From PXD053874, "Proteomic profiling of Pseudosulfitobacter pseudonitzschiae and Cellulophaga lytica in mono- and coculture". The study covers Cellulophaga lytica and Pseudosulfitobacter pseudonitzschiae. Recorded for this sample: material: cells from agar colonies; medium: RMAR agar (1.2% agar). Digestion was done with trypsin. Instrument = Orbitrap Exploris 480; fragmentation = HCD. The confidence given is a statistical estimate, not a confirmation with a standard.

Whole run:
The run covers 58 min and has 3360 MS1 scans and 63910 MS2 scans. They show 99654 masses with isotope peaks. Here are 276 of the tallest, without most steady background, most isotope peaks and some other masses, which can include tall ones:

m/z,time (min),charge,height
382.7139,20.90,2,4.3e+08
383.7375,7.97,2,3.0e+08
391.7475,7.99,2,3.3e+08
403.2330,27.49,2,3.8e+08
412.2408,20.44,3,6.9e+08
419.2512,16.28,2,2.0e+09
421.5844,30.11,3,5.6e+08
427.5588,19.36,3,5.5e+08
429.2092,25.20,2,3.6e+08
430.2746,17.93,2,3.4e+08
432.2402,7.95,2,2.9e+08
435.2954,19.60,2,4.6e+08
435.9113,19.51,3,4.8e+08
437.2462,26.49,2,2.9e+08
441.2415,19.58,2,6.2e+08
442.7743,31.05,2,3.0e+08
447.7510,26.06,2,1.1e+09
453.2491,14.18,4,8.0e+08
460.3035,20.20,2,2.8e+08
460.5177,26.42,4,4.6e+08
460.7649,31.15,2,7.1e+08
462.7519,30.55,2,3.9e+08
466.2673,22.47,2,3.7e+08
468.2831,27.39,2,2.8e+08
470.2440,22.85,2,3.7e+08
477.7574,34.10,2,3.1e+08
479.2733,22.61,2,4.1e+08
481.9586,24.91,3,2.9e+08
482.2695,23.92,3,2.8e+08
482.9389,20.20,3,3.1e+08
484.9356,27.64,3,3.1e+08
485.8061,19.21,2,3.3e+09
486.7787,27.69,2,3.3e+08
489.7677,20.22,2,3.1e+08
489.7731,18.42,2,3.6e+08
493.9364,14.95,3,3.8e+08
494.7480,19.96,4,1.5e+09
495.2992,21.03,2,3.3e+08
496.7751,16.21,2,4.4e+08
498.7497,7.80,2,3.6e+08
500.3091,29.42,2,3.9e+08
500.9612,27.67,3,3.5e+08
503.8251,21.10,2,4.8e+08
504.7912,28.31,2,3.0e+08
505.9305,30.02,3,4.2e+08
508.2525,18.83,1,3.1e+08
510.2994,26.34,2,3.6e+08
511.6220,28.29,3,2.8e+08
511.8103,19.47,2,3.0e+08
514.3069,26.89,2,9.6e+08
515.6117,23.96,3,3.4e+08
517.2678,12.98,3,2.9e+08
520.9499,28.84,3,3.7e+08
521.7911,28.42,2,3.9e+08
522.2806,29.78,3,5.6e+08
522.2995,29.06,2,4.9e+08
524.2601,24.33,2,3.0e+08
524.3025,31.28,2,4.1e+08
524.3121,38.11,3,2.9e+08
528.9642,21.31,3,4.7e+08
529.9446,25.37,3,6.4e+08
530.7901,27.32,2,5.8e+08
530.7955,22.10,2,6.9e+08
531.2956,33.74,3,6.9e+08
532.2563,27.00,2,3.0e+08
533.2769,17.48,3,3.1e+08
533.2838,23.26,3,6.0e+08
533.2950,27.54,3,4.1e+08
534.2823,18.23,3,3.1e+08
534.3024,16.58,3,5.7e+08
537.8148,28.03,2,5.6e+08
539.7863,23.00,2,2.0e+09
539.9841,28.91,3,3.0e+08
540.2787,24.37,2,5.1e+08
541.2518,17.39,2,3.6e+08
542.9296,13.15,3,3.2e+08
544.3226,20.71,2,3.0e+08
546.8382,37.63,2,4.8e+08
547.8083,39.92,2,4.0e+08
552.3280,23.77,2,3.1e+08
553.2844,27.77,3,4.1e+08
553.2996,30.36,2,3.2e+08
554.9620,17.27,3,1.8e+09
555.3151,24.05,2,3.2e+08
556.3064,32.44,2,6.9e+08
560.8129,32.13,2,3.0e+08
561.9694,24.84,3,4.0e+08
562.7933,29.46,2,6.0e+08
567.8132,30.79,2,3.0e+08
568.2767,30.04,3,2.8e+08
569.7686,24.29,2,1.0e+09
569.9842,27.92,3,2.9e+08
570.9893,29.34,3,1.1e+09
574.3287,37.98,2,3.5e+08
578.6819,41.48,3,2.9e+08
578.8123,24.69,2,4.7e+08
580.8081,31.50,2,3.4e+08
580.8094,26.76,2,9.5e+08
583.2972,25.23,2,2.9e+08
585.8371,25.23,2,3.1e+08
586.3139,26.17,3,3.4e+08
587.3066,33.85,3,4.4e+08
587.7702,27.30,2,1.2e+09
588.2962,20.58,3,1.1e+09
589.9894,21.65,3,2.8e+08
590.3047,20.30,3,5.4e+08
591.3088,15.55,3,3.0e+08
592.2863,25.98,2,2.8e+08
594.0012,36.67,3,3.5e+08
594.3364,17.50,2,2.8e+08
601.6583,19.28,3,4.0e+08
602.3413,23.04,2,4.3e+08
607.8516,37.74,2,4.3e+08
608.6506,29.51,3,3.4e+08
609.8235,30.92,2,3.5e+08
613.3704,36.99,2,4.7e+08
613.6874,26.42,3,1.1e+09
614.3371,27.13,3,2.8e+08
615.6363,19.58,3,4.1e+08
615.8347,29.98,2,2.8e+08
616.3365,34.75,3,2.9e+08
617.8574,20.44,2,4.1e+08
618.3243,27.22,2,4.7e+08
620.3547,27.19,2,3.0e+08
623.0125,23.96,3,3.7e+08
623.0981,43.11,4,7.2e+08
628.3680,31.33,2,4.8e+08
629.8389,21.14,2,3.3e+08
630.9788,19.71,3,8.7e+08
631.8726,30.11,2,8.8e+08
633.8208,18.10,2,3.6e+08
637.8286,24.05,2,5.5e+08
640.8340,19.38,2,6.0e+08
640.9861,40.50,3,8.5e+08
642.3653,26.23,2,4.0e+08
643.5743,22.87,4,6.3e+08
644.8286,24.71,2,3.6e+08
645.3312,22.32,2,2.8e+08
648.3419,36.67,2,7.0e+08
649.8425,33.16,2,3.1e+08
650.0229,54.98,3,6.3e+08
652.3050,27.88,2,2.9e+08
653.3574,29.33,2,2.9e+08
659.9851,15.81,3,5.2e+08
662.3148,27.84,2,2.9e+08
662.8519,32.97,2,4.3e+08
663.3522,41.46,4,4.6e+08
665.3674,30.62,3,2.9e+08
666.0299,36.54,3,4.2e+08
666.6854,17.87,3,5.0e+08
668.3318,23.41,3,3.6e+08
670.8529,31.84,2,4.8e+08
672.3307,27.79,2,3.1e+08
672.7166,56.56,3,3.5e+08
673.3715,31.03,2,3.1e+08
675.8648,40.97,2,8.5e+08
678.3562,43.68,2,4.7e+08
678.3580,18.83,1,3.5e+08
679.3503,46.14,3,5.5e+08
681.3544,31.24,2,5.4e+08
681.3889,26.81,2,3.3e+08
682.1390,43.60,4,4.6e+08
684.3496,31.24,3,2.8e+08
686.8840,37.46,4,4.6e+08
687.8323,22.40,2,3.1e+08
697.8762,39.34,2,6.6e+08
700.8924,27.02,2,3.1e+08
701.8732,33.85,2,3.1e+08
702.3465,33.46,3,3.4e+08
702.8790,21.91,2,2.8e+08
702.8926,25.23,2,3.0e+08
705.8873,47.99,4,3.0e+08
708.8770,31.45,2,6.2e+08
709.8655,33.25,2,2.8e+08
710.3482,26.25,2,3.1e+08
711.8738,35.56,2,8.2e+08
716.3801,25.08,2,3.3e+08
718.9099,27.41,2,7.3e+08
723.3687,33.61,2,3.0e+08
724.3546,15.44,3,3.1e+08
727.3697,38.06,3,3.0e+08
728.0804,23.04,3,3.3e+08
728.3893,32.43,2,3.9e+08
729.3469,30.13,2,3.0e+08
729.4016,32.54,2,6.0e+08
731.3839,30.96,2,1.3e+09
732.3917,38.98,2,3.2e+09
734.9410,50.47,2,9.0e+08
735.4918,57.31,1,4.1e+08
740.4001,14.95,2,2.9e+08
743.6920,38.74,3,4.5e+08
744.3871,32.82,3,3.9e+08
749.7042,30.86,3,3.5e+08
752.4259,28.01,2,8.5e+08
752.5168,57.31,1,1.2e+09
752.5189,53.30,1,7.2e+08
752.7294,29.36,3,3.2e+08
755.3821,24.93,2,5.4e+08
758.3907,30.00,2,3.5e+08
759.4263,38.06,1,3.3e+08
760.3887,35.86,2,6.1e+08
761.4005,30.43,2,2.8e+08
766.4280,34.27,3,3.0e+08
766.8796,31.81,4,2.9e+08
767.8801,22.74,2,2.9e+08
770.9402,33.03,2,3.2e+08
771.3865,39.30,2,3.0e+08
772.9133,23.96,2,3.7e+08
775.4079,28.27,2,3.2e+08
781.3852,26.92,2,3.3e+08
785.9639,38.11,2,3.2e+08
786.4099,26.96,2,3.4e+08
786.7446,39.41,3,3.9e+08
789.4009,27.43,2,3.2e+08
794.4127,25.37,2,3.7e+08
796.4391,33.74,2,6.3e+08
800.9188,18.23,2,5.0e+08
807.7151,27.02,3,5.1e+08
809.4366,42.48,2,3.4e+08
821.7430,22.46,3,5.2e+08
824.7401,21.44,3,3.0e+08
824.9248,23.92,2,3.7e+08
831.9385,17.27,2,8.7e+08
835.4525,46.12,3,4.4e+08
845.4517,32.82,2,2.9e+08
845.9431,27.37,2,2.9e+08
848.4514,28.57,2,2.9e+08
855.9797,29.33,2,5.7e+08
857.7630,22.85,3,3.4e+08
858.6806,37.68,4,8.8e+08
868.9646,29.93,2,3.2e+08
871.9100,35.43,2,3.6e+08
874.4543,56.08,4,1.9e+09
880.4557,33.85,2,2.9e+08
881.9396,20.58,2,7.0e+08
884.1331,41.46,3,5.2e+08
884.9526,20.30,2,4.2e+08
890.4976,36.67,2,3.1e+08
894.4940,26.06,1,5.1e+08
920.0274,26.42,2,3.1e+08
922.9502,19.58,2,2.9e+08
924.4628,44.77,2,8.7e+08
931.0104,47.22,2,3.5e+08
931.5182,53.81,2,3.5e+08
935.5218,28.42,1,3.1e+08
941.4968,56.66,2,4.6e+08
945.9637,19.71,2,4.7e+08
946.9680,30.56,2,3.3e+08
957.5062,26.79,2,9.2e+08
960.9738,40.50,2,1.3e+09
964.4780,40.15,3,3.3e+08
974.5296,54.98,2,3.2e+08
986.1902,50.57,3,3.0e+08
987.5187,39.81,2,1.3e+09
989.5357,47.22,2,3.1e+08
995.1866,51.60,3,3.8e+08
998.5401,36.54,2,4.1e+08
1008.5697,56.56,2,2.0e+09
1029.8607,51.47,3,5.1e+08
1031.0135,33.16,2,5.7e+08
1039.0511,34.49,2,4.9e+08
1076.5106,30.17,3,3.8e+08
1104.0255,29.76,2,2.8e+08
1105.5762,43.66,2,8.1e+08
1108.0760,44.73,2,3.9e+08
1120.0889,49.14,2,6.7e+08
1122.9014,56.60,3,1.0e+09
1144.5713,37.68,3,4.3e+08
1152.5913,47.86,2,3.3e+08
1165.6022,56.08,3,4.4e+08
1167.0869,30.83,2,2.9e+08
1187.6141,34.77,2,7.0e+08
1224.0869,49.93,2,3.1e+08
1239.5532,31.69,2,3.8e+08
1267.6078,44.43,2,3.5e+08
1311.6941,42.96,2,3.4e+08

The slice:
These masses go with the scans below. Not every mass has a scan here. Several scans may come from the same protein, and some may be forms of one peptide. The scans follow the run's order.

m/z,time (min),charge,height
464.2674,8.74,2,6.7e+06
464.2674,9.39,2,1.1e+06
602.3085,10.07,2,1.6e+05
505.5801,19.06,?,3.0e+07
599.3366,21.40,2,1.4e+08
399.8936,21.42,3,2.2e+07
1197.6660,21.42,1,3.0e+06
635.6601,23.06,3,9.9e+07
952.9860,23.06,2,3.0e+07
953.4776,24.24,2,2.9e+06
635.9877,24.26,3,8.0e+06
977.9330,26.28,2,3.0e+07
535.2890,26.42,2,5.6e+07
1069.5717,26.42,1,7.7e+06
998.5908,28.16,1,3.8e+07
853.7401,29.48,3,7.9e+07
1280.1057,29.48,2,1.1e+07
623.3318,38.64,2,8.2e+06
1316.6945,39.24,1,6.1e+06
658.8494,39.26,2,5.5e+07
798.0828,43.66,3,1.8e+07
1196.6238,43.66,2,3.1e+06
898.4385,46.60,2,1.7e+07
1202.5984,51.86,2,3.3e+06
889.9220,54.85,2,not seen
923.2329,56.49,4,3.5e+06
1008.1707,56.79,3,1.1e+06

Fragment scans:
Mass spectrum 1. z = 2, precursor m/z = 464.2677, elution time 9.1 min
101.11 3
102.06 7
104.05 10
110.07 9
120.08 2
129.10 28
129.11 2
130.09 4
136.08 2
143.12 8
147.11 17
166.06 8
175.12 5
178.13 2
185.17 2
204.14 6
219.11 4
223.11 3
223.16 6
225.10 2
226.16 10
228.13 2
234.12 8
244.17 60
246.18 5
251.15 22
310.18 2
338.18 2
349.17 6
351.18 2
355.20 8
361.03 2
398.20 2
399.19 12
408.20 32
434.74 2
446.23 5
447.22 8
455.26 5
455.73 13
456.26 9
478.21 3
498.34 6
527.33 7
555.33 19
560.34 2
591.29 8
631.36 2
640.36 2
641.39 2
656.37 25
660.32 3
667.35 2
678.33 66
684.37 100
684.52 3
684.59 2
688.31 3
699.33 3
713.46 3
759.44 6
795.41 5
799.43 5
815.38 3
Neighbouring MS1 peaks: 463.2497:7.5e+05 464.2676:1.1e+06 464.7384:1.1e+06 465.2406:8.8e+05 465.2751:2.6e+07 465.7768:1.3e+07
Matched peaks: y1 +K (147.11) | y2 +P (244.17) | b4 (456.26) | b5 +V (555.33) | b6 +E (684.37) | y1-H2O (129.10) | y1-NH3 (130.09) | y2-H2O (226.16) | y3-H2O (355.20) | a1 (129.11) | a5 (527.33) | a6 (656.37) | parent-H2O^2 (455.26) | imm. K (101.11) | imm. E (102.06)
Peptide call: RGELVEPK, strong, 95%

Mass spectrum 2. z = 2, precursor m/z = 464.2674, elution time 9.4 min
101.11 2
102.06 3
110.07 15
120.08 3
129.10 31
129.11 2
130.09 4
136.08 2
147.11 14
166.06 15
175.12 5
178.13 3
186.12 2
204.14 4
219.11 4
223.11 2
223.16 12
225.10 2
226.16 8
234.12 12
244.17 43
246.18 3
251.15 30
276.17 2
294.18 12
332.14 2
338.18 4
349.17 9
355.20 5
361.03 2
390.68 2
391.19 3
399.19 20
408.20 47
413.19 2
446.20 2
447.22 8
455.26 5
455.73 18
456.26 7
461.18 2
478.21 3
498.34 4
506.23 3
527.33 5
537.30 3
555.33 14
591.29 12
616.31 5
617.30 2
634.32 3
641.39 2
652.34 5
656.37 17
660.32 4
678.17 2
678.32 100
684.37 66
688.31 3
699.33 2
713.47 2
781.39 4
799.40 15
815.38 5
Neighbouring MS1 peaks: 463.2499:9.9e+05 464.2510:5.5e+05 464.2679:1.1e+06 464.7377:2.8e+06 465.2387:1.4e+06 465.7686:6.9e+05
The same precursor as scan 1 and at about the same time. Recurring here: scan 1's b4, b5, b6, y1 and y2.
Matched peaks: y1 +K (147.11) | y2 +P (244.17) | b4 (456.26) | b5 +V (555.33) | b6 +E (684.37) | y1-H2O (129.10) | y1-NH3 (130.09) | y2-H2O (226.16) | y3-H2O (355.20) | a1 (129.11) | a5 (527.33) | a6 (656.37) | imm. K (101.11) | imm. E (102.06)
Peptide call: RGELVEPK, very strong, 99%

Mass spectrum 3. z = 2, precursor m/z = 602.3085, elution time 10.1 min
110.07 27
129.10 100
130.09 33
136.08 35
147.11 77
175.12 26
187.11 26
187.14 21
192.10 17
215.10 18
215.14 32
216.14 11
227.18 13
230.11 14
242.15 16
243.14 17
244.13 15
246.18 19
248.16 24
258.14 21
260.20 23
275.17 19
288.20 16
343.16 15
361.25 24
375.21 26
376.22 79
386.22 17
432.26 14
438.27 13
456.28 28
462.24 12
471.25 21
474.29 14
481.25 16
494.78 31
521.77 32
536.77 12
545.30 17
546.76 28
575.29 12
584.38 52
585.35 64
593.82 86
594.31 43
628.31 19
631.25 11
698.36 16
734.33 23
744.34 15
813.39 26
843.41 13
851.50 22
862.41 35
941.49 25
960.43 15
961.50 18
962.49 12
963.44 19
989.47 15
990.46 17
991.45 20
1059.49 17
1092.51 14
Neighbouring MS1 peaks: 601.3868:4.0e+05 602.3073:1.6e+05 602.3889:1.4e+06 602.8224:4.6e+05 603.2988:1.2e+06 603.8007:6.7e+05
Matched peaks: y1 +K (147.11) | y6 (734.33) | y7 +K (862.41) | y8 +V (961.50) | y8^2 (481.25) | b2 +LE (243.14) | y1-H2O (129.10) | y1-NH3 (130.09) | y2-H2O (258.14) | y9-H2O^2 (536.77) | a2 (215.14)
Peptide call: LEVKDEDVEK, strong, 90%
Probably co-isolated: YTKDHEWVK (2+, m/z 603.30): y2 (246.18) | y3 (432.26) | y6 (813.39) | y7 (941.49) | b7 (960.43) | b8 (1059.49)

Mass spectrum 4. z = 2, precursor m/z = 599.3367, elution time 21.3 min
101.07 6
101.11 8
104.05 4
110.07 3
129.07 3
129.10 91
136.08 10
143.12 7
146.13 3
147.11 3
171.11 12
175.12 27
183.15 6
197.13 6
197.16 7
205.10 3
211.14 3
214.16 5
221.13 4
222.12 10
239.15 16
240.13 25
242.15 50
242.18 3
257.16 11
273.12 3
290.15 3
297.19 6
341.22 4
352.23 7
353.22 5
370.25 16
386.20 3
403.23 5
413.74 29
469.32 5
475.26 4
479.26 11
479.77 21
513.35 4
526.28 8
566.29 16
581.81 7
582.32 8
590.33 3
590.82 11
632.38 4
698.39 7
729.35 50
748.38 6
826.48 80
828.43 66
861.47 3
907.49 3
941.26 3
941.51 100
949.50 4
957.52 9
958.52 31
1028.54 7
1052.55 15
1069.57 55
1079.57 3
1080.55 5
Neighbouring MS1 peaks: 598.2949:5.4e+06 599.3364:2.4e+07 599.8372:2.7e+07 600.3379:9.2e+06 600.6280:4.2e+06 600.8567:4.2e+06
Matched peaks: y1 +R (175.12) | y2 +D (290.15) | y3 +I (403.23) | y4 +Y (566.29) | y5 +Y (729.35) | y6 +V (828.43) | y7 +I (941.51) | y8 +Q (1069.57) | b2 +KQ (257.16) | b3 +I (370.25) | b4 +V (469.32) | b5 +Y (632.38) | y2-NH3 (273.12) | y3-NH3 (386.20) | y8-NH3 (1052.55) | y8-H2O^2 (526.28) | b2-H2O (239.15) | b2-NH3 (240.13) | b3-H2O (352.23) | b3-NH3 (353.22) | a1 (101.11) | parent-H2O^2 (590.33) | parent-NH3^2 (590.82) | int QI-CO (214.16) | int QI (242.15) | int QIV (341.22) | imm. Q (101.07) | imm. Y (136.08)
Peptide call: KQIVYYIDR, very strong, 99%

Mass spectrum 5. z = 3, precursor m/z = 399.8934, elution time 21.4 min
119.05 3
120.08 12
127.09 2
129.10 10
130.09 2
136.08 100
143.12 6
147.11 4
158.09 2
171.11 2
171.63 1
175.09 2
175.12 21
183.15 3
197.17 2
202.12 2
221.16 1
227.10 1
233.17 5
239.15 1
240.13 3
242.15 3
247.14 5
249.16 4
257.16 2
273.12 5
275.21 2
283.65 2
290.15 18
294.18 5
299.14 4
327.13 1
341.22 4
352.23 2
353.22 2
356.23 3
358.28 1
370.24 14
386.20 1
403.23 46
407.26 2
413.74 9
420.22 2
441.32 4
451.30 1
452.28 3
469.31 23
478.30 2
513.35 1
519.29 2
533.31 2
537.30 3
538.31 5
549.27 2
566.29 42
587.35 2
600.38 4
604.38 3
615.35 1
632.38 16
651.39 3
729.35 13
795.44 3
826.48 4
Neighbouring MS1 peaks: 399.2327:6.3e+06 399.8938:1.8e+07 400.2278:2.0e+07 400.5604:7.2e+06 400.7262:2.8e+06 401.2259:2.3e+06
The same neutral mass as scan 4, at another charge and at about the same time. Recurring here: scan 4's b3, b4, b5, y1, y2, y3, y4 and y5.
Matched peaks: y1 +R (175.12) | y2 +D (290.15) | y3 +I (403.23) | y3^2 (202.12) | y4 +Y (566.29) | y4^2 (283.65) | y5 +Y (729.35) | b2 +KQ (257.16) | b3 +I (370.24) | b4 +V (469.31) | b5 +Y (632.38) | b6 +Y (795.44) | y1-NH3 (158.09) | y2-NH3 (273.12) | y3-NH3 (386.20) | y4-NH3 (549.27) | b2-H2O (239.15) | b2-NH3 (240.13) | b2-H2O^2 (120.08) | b3-H2O (352.23) | b3-NH3 (353.22) | b4-H2O (451.30) | b4-NH3 (452.28) | b5-NH3 (615.35) | a4 (441.32) | a5 (604.38) | int QI (242.15) | int YY-CO (299.14) | int YY (327.13) | int QIV (341.22) | imm. Y (136.08)
Peptide call: KQIVYYIDR, very strong, 99%

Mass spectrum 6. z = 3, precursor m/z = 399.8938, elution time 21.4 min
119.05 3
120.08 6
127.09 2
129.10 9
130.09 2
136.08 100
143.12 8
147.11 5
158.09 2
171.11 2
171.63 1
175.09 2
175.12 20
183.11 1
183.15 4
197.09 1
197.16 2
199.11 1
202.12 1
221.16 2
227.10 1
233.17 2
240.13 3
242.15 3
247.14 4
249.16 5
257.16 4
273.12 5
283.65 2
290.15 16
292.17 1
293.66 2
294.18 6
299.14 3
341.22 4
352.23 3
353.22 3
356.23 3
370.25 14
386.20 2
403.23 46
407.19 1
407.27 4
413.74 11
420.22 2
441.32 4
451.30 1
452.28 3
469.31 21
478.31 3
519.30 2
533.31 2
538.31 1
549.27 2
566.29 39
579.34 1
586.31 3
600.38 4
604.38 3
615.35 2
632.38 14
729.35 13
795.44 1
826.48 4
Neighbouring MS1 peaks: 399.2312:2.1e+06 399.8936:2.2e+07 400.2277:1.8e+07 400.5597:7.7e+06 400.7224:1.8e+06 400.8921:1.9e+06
Same neutral mass as scan 4, in a different charge state and at about the same time. The peaks in common include that scan's b3, b4, b5, y1, y2, y3, y4 and y5.
Matched peaks: y1 +R (175.12) | y2 +D (290.15) | y3 +I (403.23) | y3^2 (202.12) | y4 +Y (566.29) | y4^2 (283.65) | y5 +Y (729.35) | b2 +KQ (257.16) | b3 +I (370.25) | b4 +V (469.31) | b5 +Y (632.38) | b6 +Y (795.44) | y1-NH3 (158.09) | y2-NH3 (273.12) | y3-NH3 (386.20) | y4-NH3 (549.27) | b2-NH3 (240.13) | b2-H2O^2 (120.08) | b3-H2O (352.23) | b3-NH3 (353.22) | b4-H2O (451.30) | b4-NH3 (452.28) | b5-NH3 (615.35) | a4 (441.32) | a5 (604.38) | int QI (242.15) | int QIV (341.22) | imm. Y (136.08)
Peptide call: KQIVYYIDR, very strong, 99%

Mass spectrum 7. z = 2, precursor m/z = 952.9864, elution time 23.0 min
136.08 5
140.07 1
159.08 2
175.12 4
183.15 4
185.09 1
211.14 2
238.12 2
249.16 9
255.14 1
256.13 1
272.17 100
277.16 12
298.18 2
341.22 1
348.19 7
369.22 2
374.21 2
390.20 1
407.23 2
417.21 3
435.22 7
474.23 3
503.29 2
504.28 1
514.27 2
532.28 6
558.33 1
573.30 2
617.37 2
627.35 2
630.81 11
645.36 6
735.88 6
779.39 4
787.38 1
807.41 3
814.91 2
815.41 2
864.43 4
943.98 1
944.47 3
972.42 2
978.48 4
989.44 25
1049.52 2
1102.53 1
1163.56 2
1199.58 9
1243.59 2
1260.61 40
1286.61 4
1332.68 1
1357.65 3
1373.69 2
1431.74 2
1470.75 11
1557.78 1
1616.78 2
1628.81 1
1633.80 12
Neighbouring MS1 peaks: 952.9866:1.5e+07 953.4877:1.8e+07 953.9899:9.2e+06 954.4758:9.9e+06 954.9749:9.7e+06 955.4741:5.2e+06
Matched peaks: y1 +R (175.12) | y2 +P (272.17) | y4 +SD (474.23) | y5 +V (573.30) | y7 +PH (807.41) | y8 +G (864.43) | y9 +N (978.48) | y10 +A (1049.52) | y11 +N (1163.56) | y12 +P (1260.61) | y12^2 (630.81) | y13 +I (1373.69) | y14 +P (1470.75) | y14^2 (735.88) | y15 +S (1557.78) | y15^2 (779.39) | y16 +A (1628.81) | y16^2 (814.91) | b2 +YL (277.16) | b3 +A (348.19) | b4 +S (435.22) | b5 +P (532.28) | b6 +I (645.36) | b13 (1332.68) | b14 +V (1431.74) | b16 +SD (1633.80) | y2-NH3 (255.14) | y12-NH3 (1243.59) | b4-H2O (417.21) | b5-H2O (514.27) | b6-H2O (627.35) | b16-NH3 (1616.78) | a2 (249.16) | a4 (407.23) | a5 (504.28) | a6 (617.37) | parent-H2O^2 (943.98) | parent-NH3^2 (944.47) | int AS (159.08) | int PI-CO (183.15) | int SP (185.09) | int PI (211.14) | int ASP-H2O (238.12) | int ASP (256.13) | int SPI (298.18) | int LASP (369.22) | imm. Y (136.08) | y16^2 13C (815.41)
Peptide call: YLASPIPNANGPHVSDPR, very strong, 99%

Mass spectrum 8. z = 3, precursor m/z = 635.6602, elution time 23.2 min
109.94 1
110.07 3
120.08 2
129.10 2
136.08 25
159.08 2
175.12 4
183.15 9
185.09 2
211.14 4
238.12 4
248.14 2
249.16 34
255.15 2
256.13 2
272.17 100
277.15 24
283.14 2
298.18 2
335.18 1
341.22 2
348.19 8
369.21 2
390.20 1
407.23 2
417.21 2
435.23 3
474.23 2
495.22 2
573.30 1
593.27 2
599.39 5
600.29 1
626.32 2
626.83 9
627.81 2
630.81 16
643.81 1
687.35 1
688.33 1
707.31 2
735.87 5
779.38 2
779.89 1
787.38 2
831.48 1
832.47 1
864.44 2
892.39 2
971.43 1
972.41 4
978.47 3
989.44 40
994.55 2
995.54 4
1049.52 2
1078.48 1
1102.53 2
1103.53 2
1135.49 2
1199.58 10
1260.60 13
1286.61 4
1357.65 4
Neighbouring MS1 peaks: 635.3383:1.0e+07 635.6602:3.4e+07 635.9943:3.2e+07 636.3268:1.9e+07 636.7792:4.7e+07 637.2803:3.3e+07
Same neutral mass as scan 7, in a different charge state and at about the same time. Shared peaks include scan 7's y4, y5, y8, y9, y10, y12, y12^2 and y14^2.
Matched peaks: y1 +R (175.12) | y2 +P (272.17) | y4 +SD (474.23) | y5 +V (573.30) | y8 +GPH (864.44) | y9 +N (978.47) | y10 +A (1049.52) | y12 +PN (1260.60) | y12^2 (630.81) | y13^2 +I (687.35) | y14^2 +P (735.87) | b2 +YL (277.15) | b3 +A (348.19) | b4 +S (435.23) | y2-NH3 (255.15) | b4-H2O (417.21) | a2 (249.16) | a4 (407.23) | int AS (159.08) | int PI-CO (183.15) | int SP (185.09) | int PI (211.14) | int ASP-H2O (238.12) | int ASP (256.13) | int PNA (283.14) | int SPI (298.18) | int LASP (369.21) | imm. H (110.07) | imm. Y (136.08)
Peptide call: YLASPIPNANGPHVSDPR, very strong, 99%

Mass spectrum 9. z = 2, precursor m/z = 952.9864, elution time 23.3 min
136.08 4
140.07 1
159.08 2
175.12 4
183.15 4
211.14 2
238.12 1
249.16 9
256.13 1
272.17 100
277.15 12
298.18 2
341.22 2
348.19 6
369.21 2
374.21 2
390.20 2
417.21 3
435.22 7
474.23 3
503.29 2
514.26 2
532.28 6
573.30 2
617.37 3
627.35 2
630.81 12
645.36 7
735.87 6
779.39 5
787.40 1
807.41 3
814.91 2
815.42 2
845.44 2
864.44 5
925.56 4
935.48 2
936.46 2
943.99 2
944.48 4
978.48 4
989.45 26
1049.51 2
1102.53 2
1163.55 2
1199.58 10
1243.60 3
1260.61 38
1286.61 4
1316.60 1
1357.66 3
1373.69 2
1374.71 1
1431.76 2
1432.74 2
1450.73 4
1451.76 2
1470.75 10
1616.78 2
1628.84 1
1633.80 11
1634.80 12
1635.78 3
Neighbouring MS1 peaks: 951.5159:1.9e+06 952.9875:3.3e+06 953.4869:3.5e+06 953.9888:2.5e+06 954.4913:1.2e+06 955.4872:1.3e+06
The same precursor as scan 7 and at about the same time. Recurring here: scan 7's y11, y12, y12^2, y13, y14, y14^2, y15^2 and y16^2.
Matched peaks: y1 +R (175.12) | y2 +P (272.17) | y4 +SD (474.23) | y5 +V (573.30) | y7 +PH (807.41) | y8 +G (864.44) | y9 +N (978.48) | y10 +A (1049.51) | y11 +N (1163.55) | y12 +P (1260.61) | y12^2 (630.81) | y13 +I (1373.69) | y14 +P (1470.75) | y14^2 (735.87) | y15^2 +S (779.39) | y16^2 +A (814.91) | b2 +YL (277.15) | b3 +A (348.19) | b4 +S (435.22) | b5 +P (532.28) | b6 +I (645.36) | b16 (1633.80) | b4-H2O (417.21) | b5-H2O (514.26) | b6-H2O (627.35) | b16-NH3 (1616.78) | a2 (249.16) | a6 (617.37) | parent-H2O^2 (943.99) | parent-NH3^2 (944.48) | int AS (159.08) | int PI-CO (183.15) | int PI (211.14) | int ASP-H2O (238.12) | int ASP (256.13) | int SPI (298.18) | int LASP (369.21) | imm. Y (136.08) | y16^2 13C (815.42) | b16 13C (1634.80)
Peptide call: YLASPIPNANGPHVSDPR, very strong, 99%

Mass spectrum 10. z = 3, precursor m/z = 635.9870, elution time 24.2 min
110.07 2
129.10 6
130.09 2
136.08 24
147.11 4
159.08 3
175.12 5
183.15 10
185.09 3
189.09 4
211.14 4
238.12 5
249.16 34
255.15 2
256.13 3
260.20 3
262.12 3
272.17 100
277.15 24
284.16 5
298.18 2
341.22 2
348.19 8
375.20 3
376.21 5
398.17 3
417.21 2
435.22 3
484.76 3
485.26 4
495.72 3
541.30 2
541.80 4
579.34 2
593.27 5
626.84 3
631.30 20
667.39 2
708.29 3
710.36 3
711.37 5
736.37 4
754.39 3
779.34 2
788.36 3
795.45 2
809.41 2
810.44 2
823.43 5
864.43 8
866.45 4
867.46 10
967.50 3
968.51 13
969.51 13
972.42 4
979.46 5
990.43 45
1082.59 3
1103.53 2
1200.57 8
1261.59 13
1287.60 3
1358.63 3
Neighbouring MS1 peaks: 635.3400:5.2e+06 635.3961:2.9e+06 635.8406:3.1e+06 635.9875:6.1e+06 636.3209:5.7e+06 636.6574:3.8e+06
Compared with scan 8, the neutral mass is about 0.98 Da heavier. The peaks in common include scan 8's b2, b3, b4, y1, y2 and y8. Moved by the same mass, divided by the ion's charge: scan 8's y9 to 979.46, y12 to 1261.59, y12^2 to 631.30, y14^2 to 736.37.
Matched peaks: y1 +R (175.12) | y2 +P (272.17) | y6 (710.36) | y8 +GP (864.43) | y9 +N(+0.98) (979.46) | y12 +PNA (1261.59) | y12^2 (631.30) | y14^2 +PI (736.37) | b2 +YL (277.15) | b3 +A (348.19) | b4 +S (435.22) | y2-NH3 (255.15) | b4-H2O (417.21) | a2 (249.16) | int AS (159.08) | int PI-CO (183.15) | int SP (185.09) | int PI (211.14) | int ASP-H2O (238.12) | int ASP (256.13) | int SPI (298.18) | int PNAN(+0.98) (398.17) | imm. H (110.07) | imm. Y (136.08)
Peptide call: YLASPIPNAN(+0.98)GPHVSDPR, very strong, 98%

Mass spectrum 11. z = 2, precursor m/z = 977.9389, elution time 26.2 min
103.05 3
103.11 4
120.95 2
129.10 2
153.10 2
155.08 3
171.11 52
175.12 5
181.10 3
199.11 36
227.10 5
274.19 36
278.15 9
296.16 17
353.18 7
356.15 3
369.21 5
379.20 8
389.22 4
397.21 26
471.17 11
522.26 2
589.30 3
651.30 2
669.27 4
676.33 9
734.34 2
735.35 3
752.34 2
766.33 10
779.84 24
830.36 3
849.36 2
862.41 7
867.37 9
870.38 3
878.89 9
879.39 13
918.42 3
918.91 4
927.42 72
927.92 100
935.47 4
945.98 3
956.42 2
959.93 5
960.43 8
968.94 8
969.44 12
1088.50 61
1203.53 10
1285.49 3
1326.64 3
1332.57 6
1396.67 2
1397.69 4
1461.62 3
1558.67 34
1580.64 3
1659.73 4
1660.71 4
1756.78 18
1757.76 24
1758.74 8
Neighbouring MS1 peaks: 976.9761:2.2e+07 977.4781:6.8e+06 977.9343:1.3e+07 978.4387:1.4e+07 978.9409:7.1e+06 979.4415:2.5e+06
Matched peaks: y1 +R (175.12) | y2 +V (274.19) | y3 +D (389.22) | y5 +AE (589.30) | y6 +S (676.33) | y7 +W (862.41) | y9 +PE (1088.50) | y10 +D (1203.53) | y11 +E (1332.57) | y12 +E (1461.62) | y13 +P (1558.67) | y13^2 (779.84) | y14 +T (1659.73) | y14^2 (830.36) | y15 +P (1756.78) | y15^2 (878.89) | y16^2 +P (927.42) | b2 +TP (199.11) | b3 +P (296.16) | b4 +T (397.21) | b7 +PEE (752.34) | b8 +D (867.37) | y16-H2O^2 (918.42) | y16-NH3^2 (918.91) | b2-H2O (181.10) | b3-H2O (278.15) | b4-H2O (379.20) | b7-H2O (734.34) | b8-H2O (849.36) | a2 (171.11) | a4 (369.21) | parent-H2O^2 (968.94) | int PE (227.10) | int PEE (356.15) | int PEED (471.17) | int PPTPE (522.26) | int PPTPEE (651.30) | y15^2 13C (879.39) | y16^2 13C (927.92) | parent-H2O^2 13C (969.44)
Peptide call: TPPTPEEDPEWSAEDVR, very strong, 99%

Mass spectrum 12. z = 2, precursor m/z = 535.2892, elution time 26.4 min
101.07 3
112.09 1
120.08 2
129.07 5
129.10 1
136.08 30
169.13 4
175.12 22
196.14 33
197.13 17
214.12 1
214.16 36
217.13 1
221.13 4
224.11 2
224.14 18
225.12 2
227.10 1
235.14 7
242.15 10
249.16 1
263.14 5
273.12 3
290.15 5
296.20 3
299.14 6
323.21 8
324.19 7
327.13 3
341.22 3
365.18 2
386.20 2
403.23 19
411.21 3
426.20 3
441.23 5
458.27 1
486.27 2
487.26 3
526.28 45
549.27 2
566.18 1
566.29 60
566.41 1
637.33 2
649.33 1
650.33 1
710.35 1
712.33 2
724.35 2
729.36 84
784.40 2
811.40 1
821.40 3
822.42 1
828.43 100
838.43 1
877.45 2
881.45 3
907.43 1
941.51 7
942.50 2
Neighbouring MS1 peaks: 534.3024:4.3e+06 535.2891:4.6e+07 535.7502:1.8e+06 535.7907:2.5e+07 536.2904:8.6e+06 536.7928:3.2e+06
Against scan 5, the neutral mass is about 128.09 Da lighter. Recurring here: scan 5's y1, y2, y3, y4 and y5. Moved by the same mass: scan 5's b3 to 242.15 (b2 here), b4 to 341.22 (b3 here).
Matched peaks: y1 +R (175.12) | y2 +D (290.15) | y3 +I (403.23) | y4 +Y (566.29) | y5 +Y (729.36) | y5^2 (365.18) | y6 +V (828.43) | y7 +I (941.51) | b2 +QI (242.15) | b3 +V (341.22) | y2-NH3 (273.12) | y3-NH3 (386.20) | y4-NH3 (549.27) | y5-NH3 (712.33) | y6-NH3 (811.40) | b2-H2O (224.14) | b2-NH3 (225.12) | b3-H2O (323.21) | b3-NH3 (324.19) | b4-H2O (486.27) | b4-NH3 (487.26) | b5-H2O (649.33) | b7-H2O (877.45) | a1 (101.07) | a2 (214.16) | parent-H2O^2 (526.28) | int VY-CO (235.14) | int VY (263.14) | int YY-CO (299.14) | int YY (327.13) | int VYY (426.20) | imm. R-NH3 (112.09) | imm. Y (136.08)
Peptide call: QIVYYIDR, very strong, 99%

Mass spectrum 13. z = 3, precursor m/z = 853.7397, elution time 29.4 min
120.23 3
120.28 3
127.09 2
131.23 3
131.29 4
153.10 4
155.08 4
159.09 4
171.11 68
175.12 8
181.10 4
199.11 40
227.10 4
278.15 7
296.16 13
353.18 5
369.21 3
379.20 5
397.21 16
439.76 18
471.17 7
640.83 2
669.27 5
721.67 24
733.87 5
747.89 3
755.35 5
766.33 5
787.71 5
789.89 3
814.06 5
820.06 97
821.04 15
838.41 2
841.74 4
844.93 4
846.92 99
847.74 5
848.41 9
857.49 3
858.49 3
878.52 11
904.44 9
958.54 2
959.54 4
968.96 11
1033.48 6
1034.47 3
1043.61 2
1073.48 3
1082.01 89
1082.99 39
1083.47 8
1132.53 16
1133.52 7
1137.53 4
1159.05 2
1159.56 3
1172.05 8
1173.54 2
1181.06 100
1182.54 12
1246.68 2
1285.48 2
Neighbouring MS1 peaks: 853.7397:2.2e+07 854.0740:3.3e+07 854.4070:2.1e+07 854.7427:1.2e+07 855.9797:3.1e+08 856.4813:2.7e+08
Compared with scan 11, this peptide measures about 604.33 Da heavier. Shared peaks include that scan's b2, b3, b4 and y1. Shifted by that mass, divided by the ion's charge: scan 11's y2 to 878.52 (y7 here), y13^2 to 1082.01 (y18^2 here), y14^2 to 1132.53 (y19^2 here), y15^2 to 1181.06 (y20^2 here).
Matched peaks: y1 +R (175.12) | y7 (878.52) | y7^2 (439.76) | y11^2 (640.83) | y12^2 +W (733.87) | y14^2 +PE (846.92) | y15^2 +D (904.44) | y16^2 +E (968.96) | y17^2 +E (1033.48) | y18^2 +P (1082.01) | y19^2 +T (1132.53) | y19^3 (755.35) | y20^2 +P (1181.06) | y20^3 (787.71) | y21^3 +P (820.06) | b2 +TP (199.11) | b3 +P (296.16) | b4 +T (397.21) | y13-NH3^2 (789.89) | y14-NH3^2 (838.41) | y18-NH3^2 (1073.48) | y20-H2O^2 (1172.05) | b2-H2O (181.10) | b3-H2O (278.15) | b4-H2O (379.20) | a2 (171.11) | a4 (369.21) | parent-H2O^3 (847.74) | int PE (227.10) | int PEED (471.17) | int PTPEED (669.27) | imm. W (159.09)
Peptide call: TPPTPEEDPEWSAEDVRYSVVR, very strong, 99%

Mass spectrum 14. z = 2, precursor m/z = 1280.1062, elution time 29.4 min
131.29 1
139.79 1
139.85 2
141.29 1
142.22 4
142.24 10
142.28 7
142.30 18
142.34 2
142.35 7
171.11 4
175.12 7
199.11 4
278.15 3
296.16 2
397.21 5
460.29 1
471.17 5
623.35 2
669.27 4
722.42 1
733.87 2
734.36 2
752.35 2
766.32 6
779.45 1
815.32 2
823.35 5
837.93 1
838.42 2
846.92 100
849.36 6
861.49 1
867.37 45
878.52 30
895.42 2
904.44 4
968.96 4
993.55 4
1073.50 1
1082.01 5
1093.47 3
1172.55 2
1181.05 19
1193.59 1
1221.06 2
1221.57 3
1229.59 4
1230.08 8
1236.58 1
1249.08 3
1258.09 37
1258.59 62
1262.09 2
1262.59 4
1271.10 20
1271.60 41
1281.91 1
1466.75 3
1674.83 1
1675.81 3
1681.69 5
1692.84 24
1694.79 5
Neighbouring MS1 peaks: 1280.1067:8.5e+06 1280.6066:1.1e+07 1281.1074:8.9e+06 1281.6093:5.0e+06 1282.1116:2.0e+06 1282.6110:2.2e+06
The same neutral mass as scan 13, in a different charge state and at about the same time. The peaks in common include that scan's y1, y7, y12^2, y14^2, y15^2, y16^2, y18^2 and y20^2.
Matched peaks: y1 +R (175.12) | y4 +SVV (460.29) | y5 +Y (623.35) | y6 +R (779.45) | y7 +V (878.52) | y8 +D (993.55) | y12^2 (733.87) | y14 +PE (1692.84) | y14^2 (846.92) | y15^2 +D (904.44) | y16^2 +E (968.96) | y18^2 +PE (1082.01) | y20^2 +PT (1181.05) | y21^2 +P (1229.59) | b2 +TP (199.11) | b3 +P (296.16) | b4 +T (397.21) | b7 +PEE (752.35) | b8 +D (867.37) | b10 +PE (1093.47) | b15 (1681.69) | y7-NH3 (861.49) | y14-H2O (1674.83) | y14-NH3 (1675.81) | y14-NH3^2 (838.42) | y18-NH3^2 (1073.50) | y21-NH3^2 (1221.06) | b3-H2O (278.15) | b8-H2O (849.36) | a2 (171.11) | parent-H2O^2 (1271.10) | parent-NH3^2 (1271.60) | int PEED (471.17) | int PTPEED (669.27) | y21-NH3^2 13C (1221.57) | y21^2 13C (1230.08)
Peptide call: TPPTPEEDPEWSAEDVRYSVVR, very strong, 99%

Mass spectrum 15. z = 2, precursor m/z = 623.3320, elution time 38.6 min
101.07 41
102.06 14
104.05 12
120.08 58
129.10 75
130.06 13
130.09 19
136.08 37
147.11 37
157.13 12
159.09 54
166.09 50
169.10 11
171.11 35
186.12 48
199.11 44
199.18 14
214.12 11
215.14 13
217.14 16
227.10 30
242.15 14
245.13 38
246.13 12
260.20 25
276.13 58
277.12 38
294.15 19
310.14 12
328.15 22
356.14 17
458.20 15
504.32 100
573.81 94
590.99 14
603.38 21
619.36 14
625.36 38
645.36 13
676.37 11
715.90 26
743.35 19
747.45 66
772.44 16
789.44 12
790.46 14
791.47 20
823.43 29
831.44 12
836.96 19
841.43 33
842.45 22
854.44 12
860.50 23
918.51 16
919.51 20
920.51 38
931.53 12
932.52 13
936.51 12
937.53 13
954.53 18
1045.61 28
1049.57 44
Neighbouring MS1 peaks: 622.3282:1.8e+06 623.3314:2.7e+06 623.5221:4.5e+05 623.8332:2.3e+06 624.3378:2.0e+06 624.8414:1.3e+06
Matched peaks: y1 +K (147.11) | y2 +I (260.20) | y4 +PF (504.32) | y5 +V (603.38) | y7 +EW (918.51) | b2 +TP (199.11) | b3 +E (328.15) | y1-H2O (129.10) | y1-NH3 (130.09) | y6-NH3 (772.44) | b3-H2O (310.14) | a2 (171.11) | int PEE (356.14) | imm. E (102.06) | imm. F (120.08) | imm. W (159.09)
Peptide call: TPEEWVPFIK, very strong, 99%

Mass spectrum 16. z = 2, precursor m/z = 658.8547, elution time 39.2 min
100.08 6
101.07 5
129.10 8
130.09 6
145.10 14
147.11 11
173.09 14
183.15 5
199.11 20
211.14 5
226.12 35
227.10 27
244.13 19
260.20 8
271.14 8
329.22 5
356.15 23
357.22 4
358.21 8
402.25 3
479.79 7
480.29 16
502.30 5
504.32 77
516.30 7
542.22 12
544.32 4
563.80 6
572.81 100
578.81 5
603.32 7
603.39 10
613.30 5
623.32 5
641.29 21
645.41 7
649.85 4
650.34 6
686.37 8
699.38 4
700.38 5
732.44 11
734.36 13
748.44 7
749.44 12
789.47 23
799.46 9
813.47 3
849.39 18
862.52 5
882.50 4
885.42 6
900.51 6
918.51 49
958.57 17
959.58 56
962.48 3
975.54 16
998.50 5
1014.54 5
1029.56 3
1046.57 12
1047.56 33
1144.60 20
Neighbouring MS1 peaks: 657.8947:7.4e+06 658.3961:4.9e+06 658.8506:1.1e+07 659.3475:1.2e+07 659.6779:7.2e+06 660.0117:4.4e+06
Against scan 15, this peptide measures about 71.05 Da heavier. The peaks in common include scan 15's y1, y2, y4, y5 and y7.
Matched peaks: y1 +K (147.11) | y2 +I (260.20) | y4 +PF (504.32) | y5 +V (603.39) | y6 +W (789.47) | y7 +E (918.51) | y8 +E (1047.56) | y9 +P (1144.60) | y9^2 (572.81) | b2 +AT (173.09) | y1-H2O (129.10) | y1-NH3 (130.09) | y7-H2O (900.51) | y9-H2O^2 (563.80) | a2 (145.10) | parent-H2O^2 (649.85) | parent-NH3^2 (650.34) | int TP (199.11) | int PE (227.10) | int PEE (356.15) | int PFI (358.21) | int PEEW (542.22) | int PEEWV (641.29)
Peptide call: ATPEEWVPFIK, strong, 90%
Probably co-isolated: AAQAGWSPLLFR (2+, m/z 658.86): b3 (271.14) | y5 (645.41) | y6 (732.44) | y8 (975.54) | y9 (1046.57)

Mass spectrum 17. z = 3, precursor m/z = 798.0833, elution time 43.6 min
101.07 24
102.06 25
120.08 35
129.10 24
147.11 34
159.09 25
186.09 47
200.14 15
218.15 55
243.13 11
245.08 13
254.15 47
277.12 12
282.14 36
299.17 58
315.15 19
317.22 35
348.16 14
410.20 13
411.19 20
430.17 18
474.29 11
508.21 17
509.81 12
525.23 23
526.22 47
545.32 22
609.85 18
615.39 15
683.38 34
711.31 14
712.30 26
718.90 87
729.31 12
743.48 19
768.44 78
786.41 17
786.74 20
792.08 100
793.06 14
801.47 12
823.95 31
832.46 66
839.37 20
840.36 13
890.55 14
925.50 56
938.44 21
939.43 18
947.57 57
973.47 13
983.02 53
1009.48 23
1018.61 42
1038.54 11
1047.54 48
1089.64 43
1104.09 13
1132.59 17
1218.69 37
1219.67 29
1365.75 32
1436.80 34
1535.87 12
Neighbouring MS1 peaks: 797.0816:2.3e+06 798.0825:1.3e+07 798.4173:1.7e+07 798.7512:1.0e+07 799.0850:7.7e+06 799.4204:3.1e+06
Matched peaks: y1 +K (147.11) | y2 +A (218.15) | y3 +V (317.22) | y6 +NAI (615.39) | y7 +K (743.48) | y8 +F (890.55) | y9 +G (947.57) | y9^2 (474.29) | y10 +A (1018.61) | y10^2 (509.81) | y11 +A (1089.64) | y11^2 (545.32) | y12 +E (1218.69) | y12^2 (609.85) | y13 +F (1365.75) | y13^2 (683.38) | y14 +A (1436.80) | y14^2 (718.90) | y15 +V (1535.87) | y15^2 (768.44) | y16^2 +Q (832.46) | y17^2 +W (925.50) | y18^2 +D (983.02) | y19^2 +E (1047.54) | y20^2 +I (1104.09) | y21^2 +G (1132.59) | b2 +QG (186.09) | b3 +I (299.17) | b6 +EDW (729.31) | y1-H2O (129.10) | y2-H2O (200.14) | y16-NH3^2 (823.95) | y19-H2O^2 (1038.54) | b3-NH3 (282.14) | b4-H2O (410.20) | b4-NH3 (411.19) | b5-H2O (525.23) | b5-NH3 (526.22) | b6-H2O (711.31) | b6-NH3 (712.30) | b7-H2O (839.37) | b7-NH3 (840.36) | b8-H2O (938.44) | b8-NH3 (939.43) | b9-H2O (1009.48) | b18-NH3^2 (973.47) | a1 (101.07) | parent-H2O^3 (792.08) | int IE (243.13) | int ED (245.08) | int FE (277.12) | int WQ (315.15) | int AFE (348.16) | int DWQ (430.17) | imm. E (102.06) | imm. F (120.08) | imm. W (159.09)
Peptide call: QGIEDWQVAFEAAGFKNAIVAK, very strong, 99%

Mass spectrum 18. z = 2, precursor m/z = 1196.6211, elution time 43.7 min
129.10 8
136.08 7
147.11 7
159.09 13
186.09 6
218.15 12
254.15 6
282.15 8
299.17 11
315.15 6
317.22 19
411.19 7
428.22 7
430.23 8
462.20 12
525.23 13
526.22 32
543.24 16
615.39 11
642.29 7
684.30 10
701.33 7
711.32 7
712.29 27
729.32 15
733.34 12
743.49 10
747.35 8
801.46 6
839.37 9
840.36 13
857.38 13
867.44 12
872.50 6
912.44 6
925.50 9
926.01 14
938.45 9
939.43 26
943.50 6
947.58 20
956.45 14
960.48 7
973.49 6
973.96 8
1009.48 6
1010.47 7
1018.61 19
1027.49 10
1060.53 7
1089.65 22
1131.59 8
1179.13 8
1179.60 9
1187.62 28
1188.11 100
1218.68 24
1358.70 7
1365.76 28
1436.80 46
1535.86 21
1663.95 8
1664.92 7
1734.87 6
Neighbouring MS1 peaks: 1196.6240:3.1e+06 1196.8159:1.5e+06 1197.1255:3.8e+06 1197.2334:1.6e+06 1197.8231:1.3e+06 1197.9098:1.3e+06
The same neutral mass as scan 17, at another charge and at about the same time. Shared peaks include that scan's y9, y10, y11, y12, y13, y14, y15 and y17^2.
Matched peaks: y1 +K (147.11) | y2 +A (218.15) | y3 +V (317.22) | y6 +NAI (615.39) | y7 +K (743.49) | y9 +GF (947.58) | y10 +A (1018.61) | y11 +A (1089.65) | y12 +E (1218.68) | y13 +F (1365.76) | y14 +A (1436.80) | y15 +V (1535.86) | y17^2 +WQ (925.50) | b2 +QG (186.09) | b3 +I (299.17) | b4 +E (428.22) | b5 +D (543.24) | b6 +W (729.32) | b7 +Q (857.38) | b8 +V (956.45) | b9 +A (1027.49) | y1-H2O (129.10) | b3-NH3 (282.15) | b4-NH3 (411.19) | b5-H2O (525.23) | b5-NH3 (526.22) | b6-H2O (711.32) | b6-NH3 (712.29) | b7-H2O (839.37) | b7-NH3 (840.36) | b8-H2O (938.45) | b8-NH3 (939.43) | b9-H2O (1009.48) | b9-NH3 (1010.47) | a6 (701.33) | parent-H2O^2 (1187.62) | parent-NH3^2 (1188.11) | int WQ (315.15) | imm. W (159.09) | y17^2 13C (926.01)
Peptide call: QGIEDWQVAFEAAGFKNAIVAK, very strong, 99%

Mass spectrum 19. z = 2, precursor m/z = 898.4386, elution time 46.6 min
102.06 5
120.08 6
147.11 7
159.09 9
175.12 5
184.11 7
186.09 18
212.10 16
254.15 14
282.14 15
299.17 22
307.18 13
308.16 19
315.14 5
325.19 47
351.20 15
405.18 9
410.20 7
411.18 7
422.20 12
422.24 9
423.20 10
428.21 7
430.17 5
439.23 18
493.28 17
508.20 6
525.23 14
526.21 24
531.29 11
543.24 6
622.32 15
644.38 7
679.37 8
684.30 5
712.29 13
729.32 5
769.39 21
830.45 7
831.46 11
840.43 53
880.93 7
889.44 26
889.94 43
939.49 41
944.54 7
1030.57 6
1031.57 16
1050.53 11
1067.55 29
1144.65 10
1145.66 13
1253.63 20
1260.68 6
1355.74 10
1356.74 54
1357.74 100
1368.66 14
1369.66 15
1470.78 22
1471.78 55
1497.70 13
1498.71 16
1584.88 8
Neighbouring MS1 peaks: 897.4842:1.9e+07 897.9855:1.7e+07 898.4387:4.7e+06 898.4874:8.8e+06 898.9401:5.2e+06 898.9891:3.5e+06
Compared with scan 18, this peptide measures about 596.37 Da lighter. The peaks in common include that scan's b2, b3, b4, b5, b6 and y1. Shifted by that mass: scan 18's y9 to 351.20 (y3 here), y11 to 493.28 (y5 here), y12 to 622.32 (y6 here), y13 to 769.39 (y7 here), y14 to 840.43 (y8 here).
Matched peaks: y1 +K (147.11) | y3 +GF (351.20) | y4 +A (422.24) | y5 +A (493.28) | y6 +E (622.32) | y7 +F (769.39) | y8 +A (840.43) | y9 +V (939.49) | y10 +Q (1067.55) | y11 +W (1253.63) | y12 +D (1368.66) | y13 +E (1497.70) | b2 +QG (186.09) | b3 +I (299.17) | b4 +E (428.21) | b5 +D (543.24) | b6 +W (729.32) | y10-NH3 (1050.53) | b3-NH3 (282.14) | b4-H2O (410.20) | b4-NH3 (411.18) | b5-H2O (525.23) | b5-NH3 (526.21) | b6-NH3 (712.29) | parent-H2O^2 (889.44) | int WQ (315.14) | int DWQ (430.17) | imm. E (102.06) | imm. F (120.08) | imm. W (159.09) | parent-H2O^2 13C (889.94) | y12 13C (1369.66) | y13 13C (1498.71)
Peptide call: QGIEDWQVAFEAAGFK, very strong, 99%
Probably co-isolated: NPINPDLSLWLGGIER (2+, m/z 897.48): y1 (175.12) | b2 (212.10) | b3 (325.19) | b4 (439.23) | y5 (531.29) | y6 (644.38) | y7 (830.45) | y9 (1030.57) | y12 (1355.74)

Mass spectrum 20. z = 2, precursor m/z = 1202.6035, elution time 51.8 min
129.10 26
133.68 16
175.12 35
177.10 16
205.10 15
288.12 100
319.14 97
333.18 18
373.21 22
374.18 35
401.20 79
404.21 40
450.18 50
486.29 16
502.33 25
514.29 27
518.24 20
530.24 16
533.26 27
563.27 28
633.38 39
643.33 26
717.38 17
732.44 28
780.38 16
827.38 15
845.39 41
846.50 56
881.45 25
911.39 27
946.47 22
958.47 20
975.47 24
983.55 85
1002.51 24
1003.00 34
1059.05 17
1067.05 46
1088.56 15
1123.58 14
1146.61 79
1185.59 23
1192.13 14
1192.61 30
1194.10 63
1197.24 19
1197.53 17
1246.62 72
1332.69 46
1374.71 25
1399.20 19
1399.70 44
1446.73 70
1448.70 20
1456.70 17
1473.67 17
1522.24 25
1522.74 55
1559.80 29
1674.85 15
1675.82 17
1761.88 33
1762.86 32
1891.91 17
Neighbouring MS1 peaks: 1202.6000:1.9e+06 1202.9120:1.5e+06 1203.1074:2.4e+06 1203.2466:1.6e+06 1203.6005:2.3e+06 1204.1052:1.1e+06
Matched peaks: y1 +R (175.12) | y4 +TLL (502.33) | y5 +M (633.38) | y6 +V (732.44) | y7 +N (846.50) | y8 +H (983.55) | y9 +Y (1146.61) | y10 +W (1332.69) | y11 +N (1446.73) | y12 +I (1559.80) | y13 +D (1674.85) | y14 +S (1761.88) | y14^2 (881.45) | y16^2 +LE (1002.51) | y17^2 +I (1059.05) | y18^2 +E (1123.58) | b3 +TGE (288.12) | b4 +I (401.20) | b5 +L (514.29) | b6 +E (643.33) | b8 +SD (845.39) | b9 +I (958.47) | b8-H2O (827.38) | a4 (373.21) | a5 (486.29) | parent-NH3^2 (1194.10) | y16^2 13C (1003.00)
Peptide call: TGEILESDINWYHNVMTLLR, very strong, 99%
Probably co-isolated: GFNMIMDGELDHLPESAFNLKGTIEEAIEAGEK (3+, m/z 1202.58): b2 (205.10) | b3 (319.14) | y3 (333.18) | y4 (404.21) | b4 (450.18) | y5 (533.26) | b5 (563.27) | y7 (717.38) | y9 (975.47) | y12 (1246.62) | y13 (1374.71)

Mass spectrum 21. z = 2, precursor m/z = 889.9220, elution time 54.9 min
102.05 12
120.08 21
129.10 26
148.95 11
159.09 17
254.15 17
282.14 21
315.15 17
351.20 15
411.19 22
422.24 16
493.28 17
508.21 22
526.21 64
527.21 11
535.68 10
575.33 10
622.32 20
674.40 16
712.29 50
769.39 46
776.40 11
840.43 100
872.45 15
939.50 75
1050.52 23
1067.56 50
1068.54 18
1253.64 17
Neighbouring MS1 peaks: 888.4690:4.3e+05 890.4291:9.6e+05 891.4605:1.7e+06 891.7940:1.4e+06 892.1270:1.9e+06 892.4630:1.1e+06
Compared with scan 19, the neutral mass is about 17.03 Da lighter. Shared peaks include scan 19's y4, y5, y6, y7, y8, y9, y10 and y11. Moved by the same mass: scan 19's b3 to 282.14, b4 to 411.19, b5 to 526.21, b6 to 712.29.
Matched peaks: y3 +GFK (351.20) | y4 +A (422.24) | y5 +A (493.28) | y6 +E (622.32) | y7 +F (769.39) | y8 +A (840.43) | y9 +V (939.50) | y10 +Q (1067.56) | y11 +W (1253.64) | b3 +(-17.03)-QGI (282.14) | b4 +E (411.19) | b5 +D (526.21) | b6 +W (712.29) | y1-H2O (129.10) | y10-NH3 (1050.52) | b5-H2O (508.21) | a3 (254.15) | int WQ (315.15) | imm. E (102.05) | imm. F (120.08) | imm. W (159.09)
Peptide call: (-17.03)-QGIEDWQVAFEAAGFK, very strong, 99%

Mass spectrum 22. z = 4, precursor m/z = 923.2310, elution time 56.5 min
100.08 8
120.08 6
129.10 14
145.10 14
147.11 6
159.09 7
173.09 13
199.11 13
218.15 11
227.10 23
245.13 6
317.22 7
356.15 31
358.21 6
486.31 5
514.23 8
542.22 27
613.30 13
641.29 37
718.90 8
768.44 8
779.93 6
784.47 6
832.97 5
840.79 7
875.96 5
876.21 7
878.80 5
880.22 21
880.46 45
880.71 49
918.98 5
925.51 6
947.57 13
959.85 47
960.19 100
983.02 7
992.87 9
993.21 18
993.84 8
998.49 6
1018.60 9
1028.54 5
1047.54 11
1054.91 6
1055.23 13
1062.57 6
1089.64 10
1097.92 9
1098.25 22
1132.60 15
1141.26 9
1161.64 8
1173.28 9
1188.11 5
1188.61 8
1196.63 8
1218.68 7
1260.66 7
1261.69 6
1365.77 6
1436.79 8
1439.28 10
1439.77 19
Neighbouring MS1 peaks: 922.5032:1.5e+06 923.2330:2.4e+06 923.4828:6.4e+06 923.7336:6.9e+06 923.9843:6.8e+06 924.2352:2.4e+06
Against scan 17, this peptide measures about 1297.67 Da heavier. Shared peaks include that scan's y13, y14, y14^2, y15^2, y17^2, y18^2, y19^2 and y21^2.
Matched peaks: y1 +K (147.11) | y2 +A (218.15) | y3 +V (317.22) | y9 (947.57) | y10 +A (1018.60) | y11 +A (1089.64) | y12 +E (1218.68) | y13 +F (1365.77) | y14 +A (1436.79) | y14^2 (718.90) | y15^2 +V (768.44) | y17^2 +WQ (925.51) | y18^2 +D (983.02) | y19^2 +E (1047.54) | y21^2 +GI (1132.60) | y22^2 +Q (1196.63) | y23^2 +K (1260.66) | y23^3 (840.79) | y26^2 +PFI (1439.28) | y26^3 (959.85) | y27^3 +V (992.87) | y28^3 +W (1054.91) | y29^3 +E (1097.92) | y31^3 +PE (1173.28) | y31^4 (880.22) | b2 +AT (173.09) | y1-H2O (129.10) | y22-NH3^2 (1188.11) | a2 (145.10) | parent-NH3^4 (918.98) | int PEE (356.15) | int PFI (358.21) | int PFIK (486.31) | int PEEW (542.22) | int PEEWV (641.29) | imm. F (120.08) | imm. W (159.09) | y31^4 13C (880.46) | y31^4 13C2 (880.71) | y26^3 13C (960.19) | y27^3 13C (993.21) | y28^3 13C (1055.23) | y29^3 13C (1098.25) | y22-NH3^2 13C (1188.61) | y26^2 13C (1439.77)
Peptide call: ATPEEWVPFIKQGIEDWQVAFEAAGFKNAIVAK, very strong, 99%

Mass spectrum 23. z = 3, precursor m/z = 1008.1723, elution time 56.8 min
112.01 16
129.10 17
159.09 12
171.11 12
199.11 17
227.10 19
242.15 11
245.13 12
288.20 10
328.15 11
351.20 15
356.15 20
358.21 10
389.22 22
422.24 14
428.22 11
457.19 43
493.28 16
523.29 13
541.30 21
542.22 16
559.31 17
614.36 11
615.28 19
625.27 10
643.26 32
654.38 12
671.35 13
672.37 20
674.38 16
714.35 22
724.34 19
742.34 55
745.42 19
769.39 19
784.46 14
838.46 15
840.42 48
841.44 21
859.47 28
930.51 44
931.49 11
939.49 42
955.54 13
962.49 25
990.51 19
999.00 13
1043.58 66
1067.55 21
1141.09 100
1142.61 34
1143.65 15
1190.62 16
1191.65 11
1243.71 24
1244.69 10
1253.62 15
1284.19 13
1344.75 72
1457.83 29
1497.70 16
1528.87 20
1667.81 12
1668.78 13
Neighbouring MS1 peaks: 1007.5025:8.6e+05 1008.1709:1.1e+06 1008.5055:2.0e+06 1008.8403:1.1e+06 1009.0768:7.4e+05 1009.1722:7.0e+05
Against scan 22, the neutral mass is about 667.40 Da lighter. Moved by the same mass: scan 22's y10 to 351.20 (y3 here), y11 to 422.24 (y4 here), y14 to 769.39 (y7 here).
Matched peaks: y3 +GFK (351.20) | y4 +A (422.24) | y5 +A (493.28) | y7 +FE (769.39) | y8 +A (840.42) | y9 +V (939.49) | y10 +Q (1067.55) | y11 +W (1253.62) | y13 +ED (1497.70) | y15 +GI (1667.81) | y17^2 +KQ (962.49) | y20^2 +PFI (1141.09) | y21^2 +V (1190.62) | b2 +TP (199.11) | b3 +E (328.15) | b4 +E (457.19) | b5 +W (643.26) | b6 +V (742.34) | y1-H2O (129.10) | b5-H2O (625.27) | b6-H2O (724.34) | a2 (171.11) | a5 (615.28) | a6 (714.35) | int PE (227.10) | int PF (245.13) | int PEE (356.15) | int PFI (358.21) | int PEEW (542.22) | imm. W (159.09)
Peptide call: TPEEWVPFIKQGIEDWQVAFEAAGFK, very strong, 99%

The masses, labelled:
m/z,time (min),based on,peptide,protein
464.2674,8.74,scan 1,RGELVEPK,Zinc-dependent metalloprotease (F0RBB3)
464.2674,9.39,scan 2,RGELVEPK,Zinc-dependent metalloprotease (F0RBB3)
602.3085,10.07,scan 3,LEVKDEDVEK,Zinc-dependent metalloprotease (F0RBB3)
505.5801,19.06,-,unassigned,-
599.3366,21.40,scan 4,KQIVYYIDR,Zinc-dependent metalloprotease (F0RBB3)
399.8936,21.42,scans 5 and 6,KQIVYYIDR,Zinc-dependent metalloprotease (F0RBB3)
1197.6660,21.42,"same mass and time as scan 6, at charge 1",KQIVYYIDR,Zinc-dependent metalloprotease (F0RBB3)
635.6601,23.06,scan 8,YLASPIPNANGPHVSDPR,Zinc-dependent metalloprotease (F0RBB3)
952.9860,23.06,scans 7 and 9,YLASPIPNANGPHVSDPR,Zinc-dependent metalloprotease (F0RBB3)
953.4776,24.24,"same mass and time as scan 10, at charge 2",YLASPIPNAN(+0.98)GPHVSDPR,Zinc-dependent metalloprotease (F0RBB3)
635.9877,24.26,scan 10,YLASPIPNAN(+0.98)GPHVSDPR,Zinc-dependent metalloprotease (F0RBB3)
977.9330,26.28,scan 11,TPPTPEEDPEWSAEDVR,Zinc-dependent metalloprotease (F0RBB3)
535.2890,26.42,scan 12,QIVYYIDR,Zinc-dependent metalloprotease (F0RBB3)
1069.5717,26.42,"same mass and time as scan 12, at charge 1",QIVYYIDR,Zinc-dependent metalloprotease (F0RBB3)
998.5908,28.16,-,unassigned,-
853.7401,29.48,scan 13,TPPTPEEDPEWSAEDVRYSVVR,Zinc-dependent metalloprotease (F0RBB3)
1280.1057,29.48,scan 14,TPPTPEEDPEWSAEDVRYSVVR,Zinc-dependent metalloprotease (F0RBB3)
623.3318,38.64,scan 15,TPEEWVPFIK,Zinc-dependent metalloprotease (F0RBB3)
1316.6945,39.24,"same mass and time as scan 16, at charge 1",ATPEEWVPFIK,Zinc-dependent metalloprotease (F0RBB3)
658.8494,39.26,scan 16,ATPEEWVPFIK,Zinc-dependent metalloprotease (F0RBB3)
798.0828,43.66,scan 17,QGIEDWQVAFEAAGFKNAIVAK,Zinc-dependent metalloprotease (F0RBB3)
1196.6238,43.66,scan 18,QGIEDWQVAFEAAGFKNAIVAK,Zinc-dependent metalloprotease (F0RBB3)
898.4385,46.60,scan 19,QGIEDWQVAFEAAGFK,Zinc-dependent metalloprotease (F0RBB3)
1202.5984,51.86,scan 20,TGEILESDINWYHNVMTLLR,Zinc-dependent metalloprotease (F0RBB3)
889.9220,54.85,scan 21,(-17.03)-QGIEDWQVAFEAAGFK,Zinc-dependent metalloprotease (F0RBB3)
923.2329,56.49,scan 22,ATPEEWVPFIKQGIEDWQVAFEAAGFKNAIVAK,Zinc-dependent metalloprotease (F0RBB3)
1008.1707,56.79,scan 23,TPEEWVPFIKQGIEDWQVAFEAAGFK,Zinc-dependent metalloprotease (F0RBB3)

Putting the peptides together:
- Scans 1, 2, 3, 4, 5, 6, 7, 8, 9, 10, 11, 12, 13, 14, 15, 16, 17, 18, 19, 20, 21, 22 and 23: 14 peptides of Zinc-dependent metalloprotease (Celly_0681, F0RBB3). These scans cover residues 294-303 and 306-415 of its 826 residues.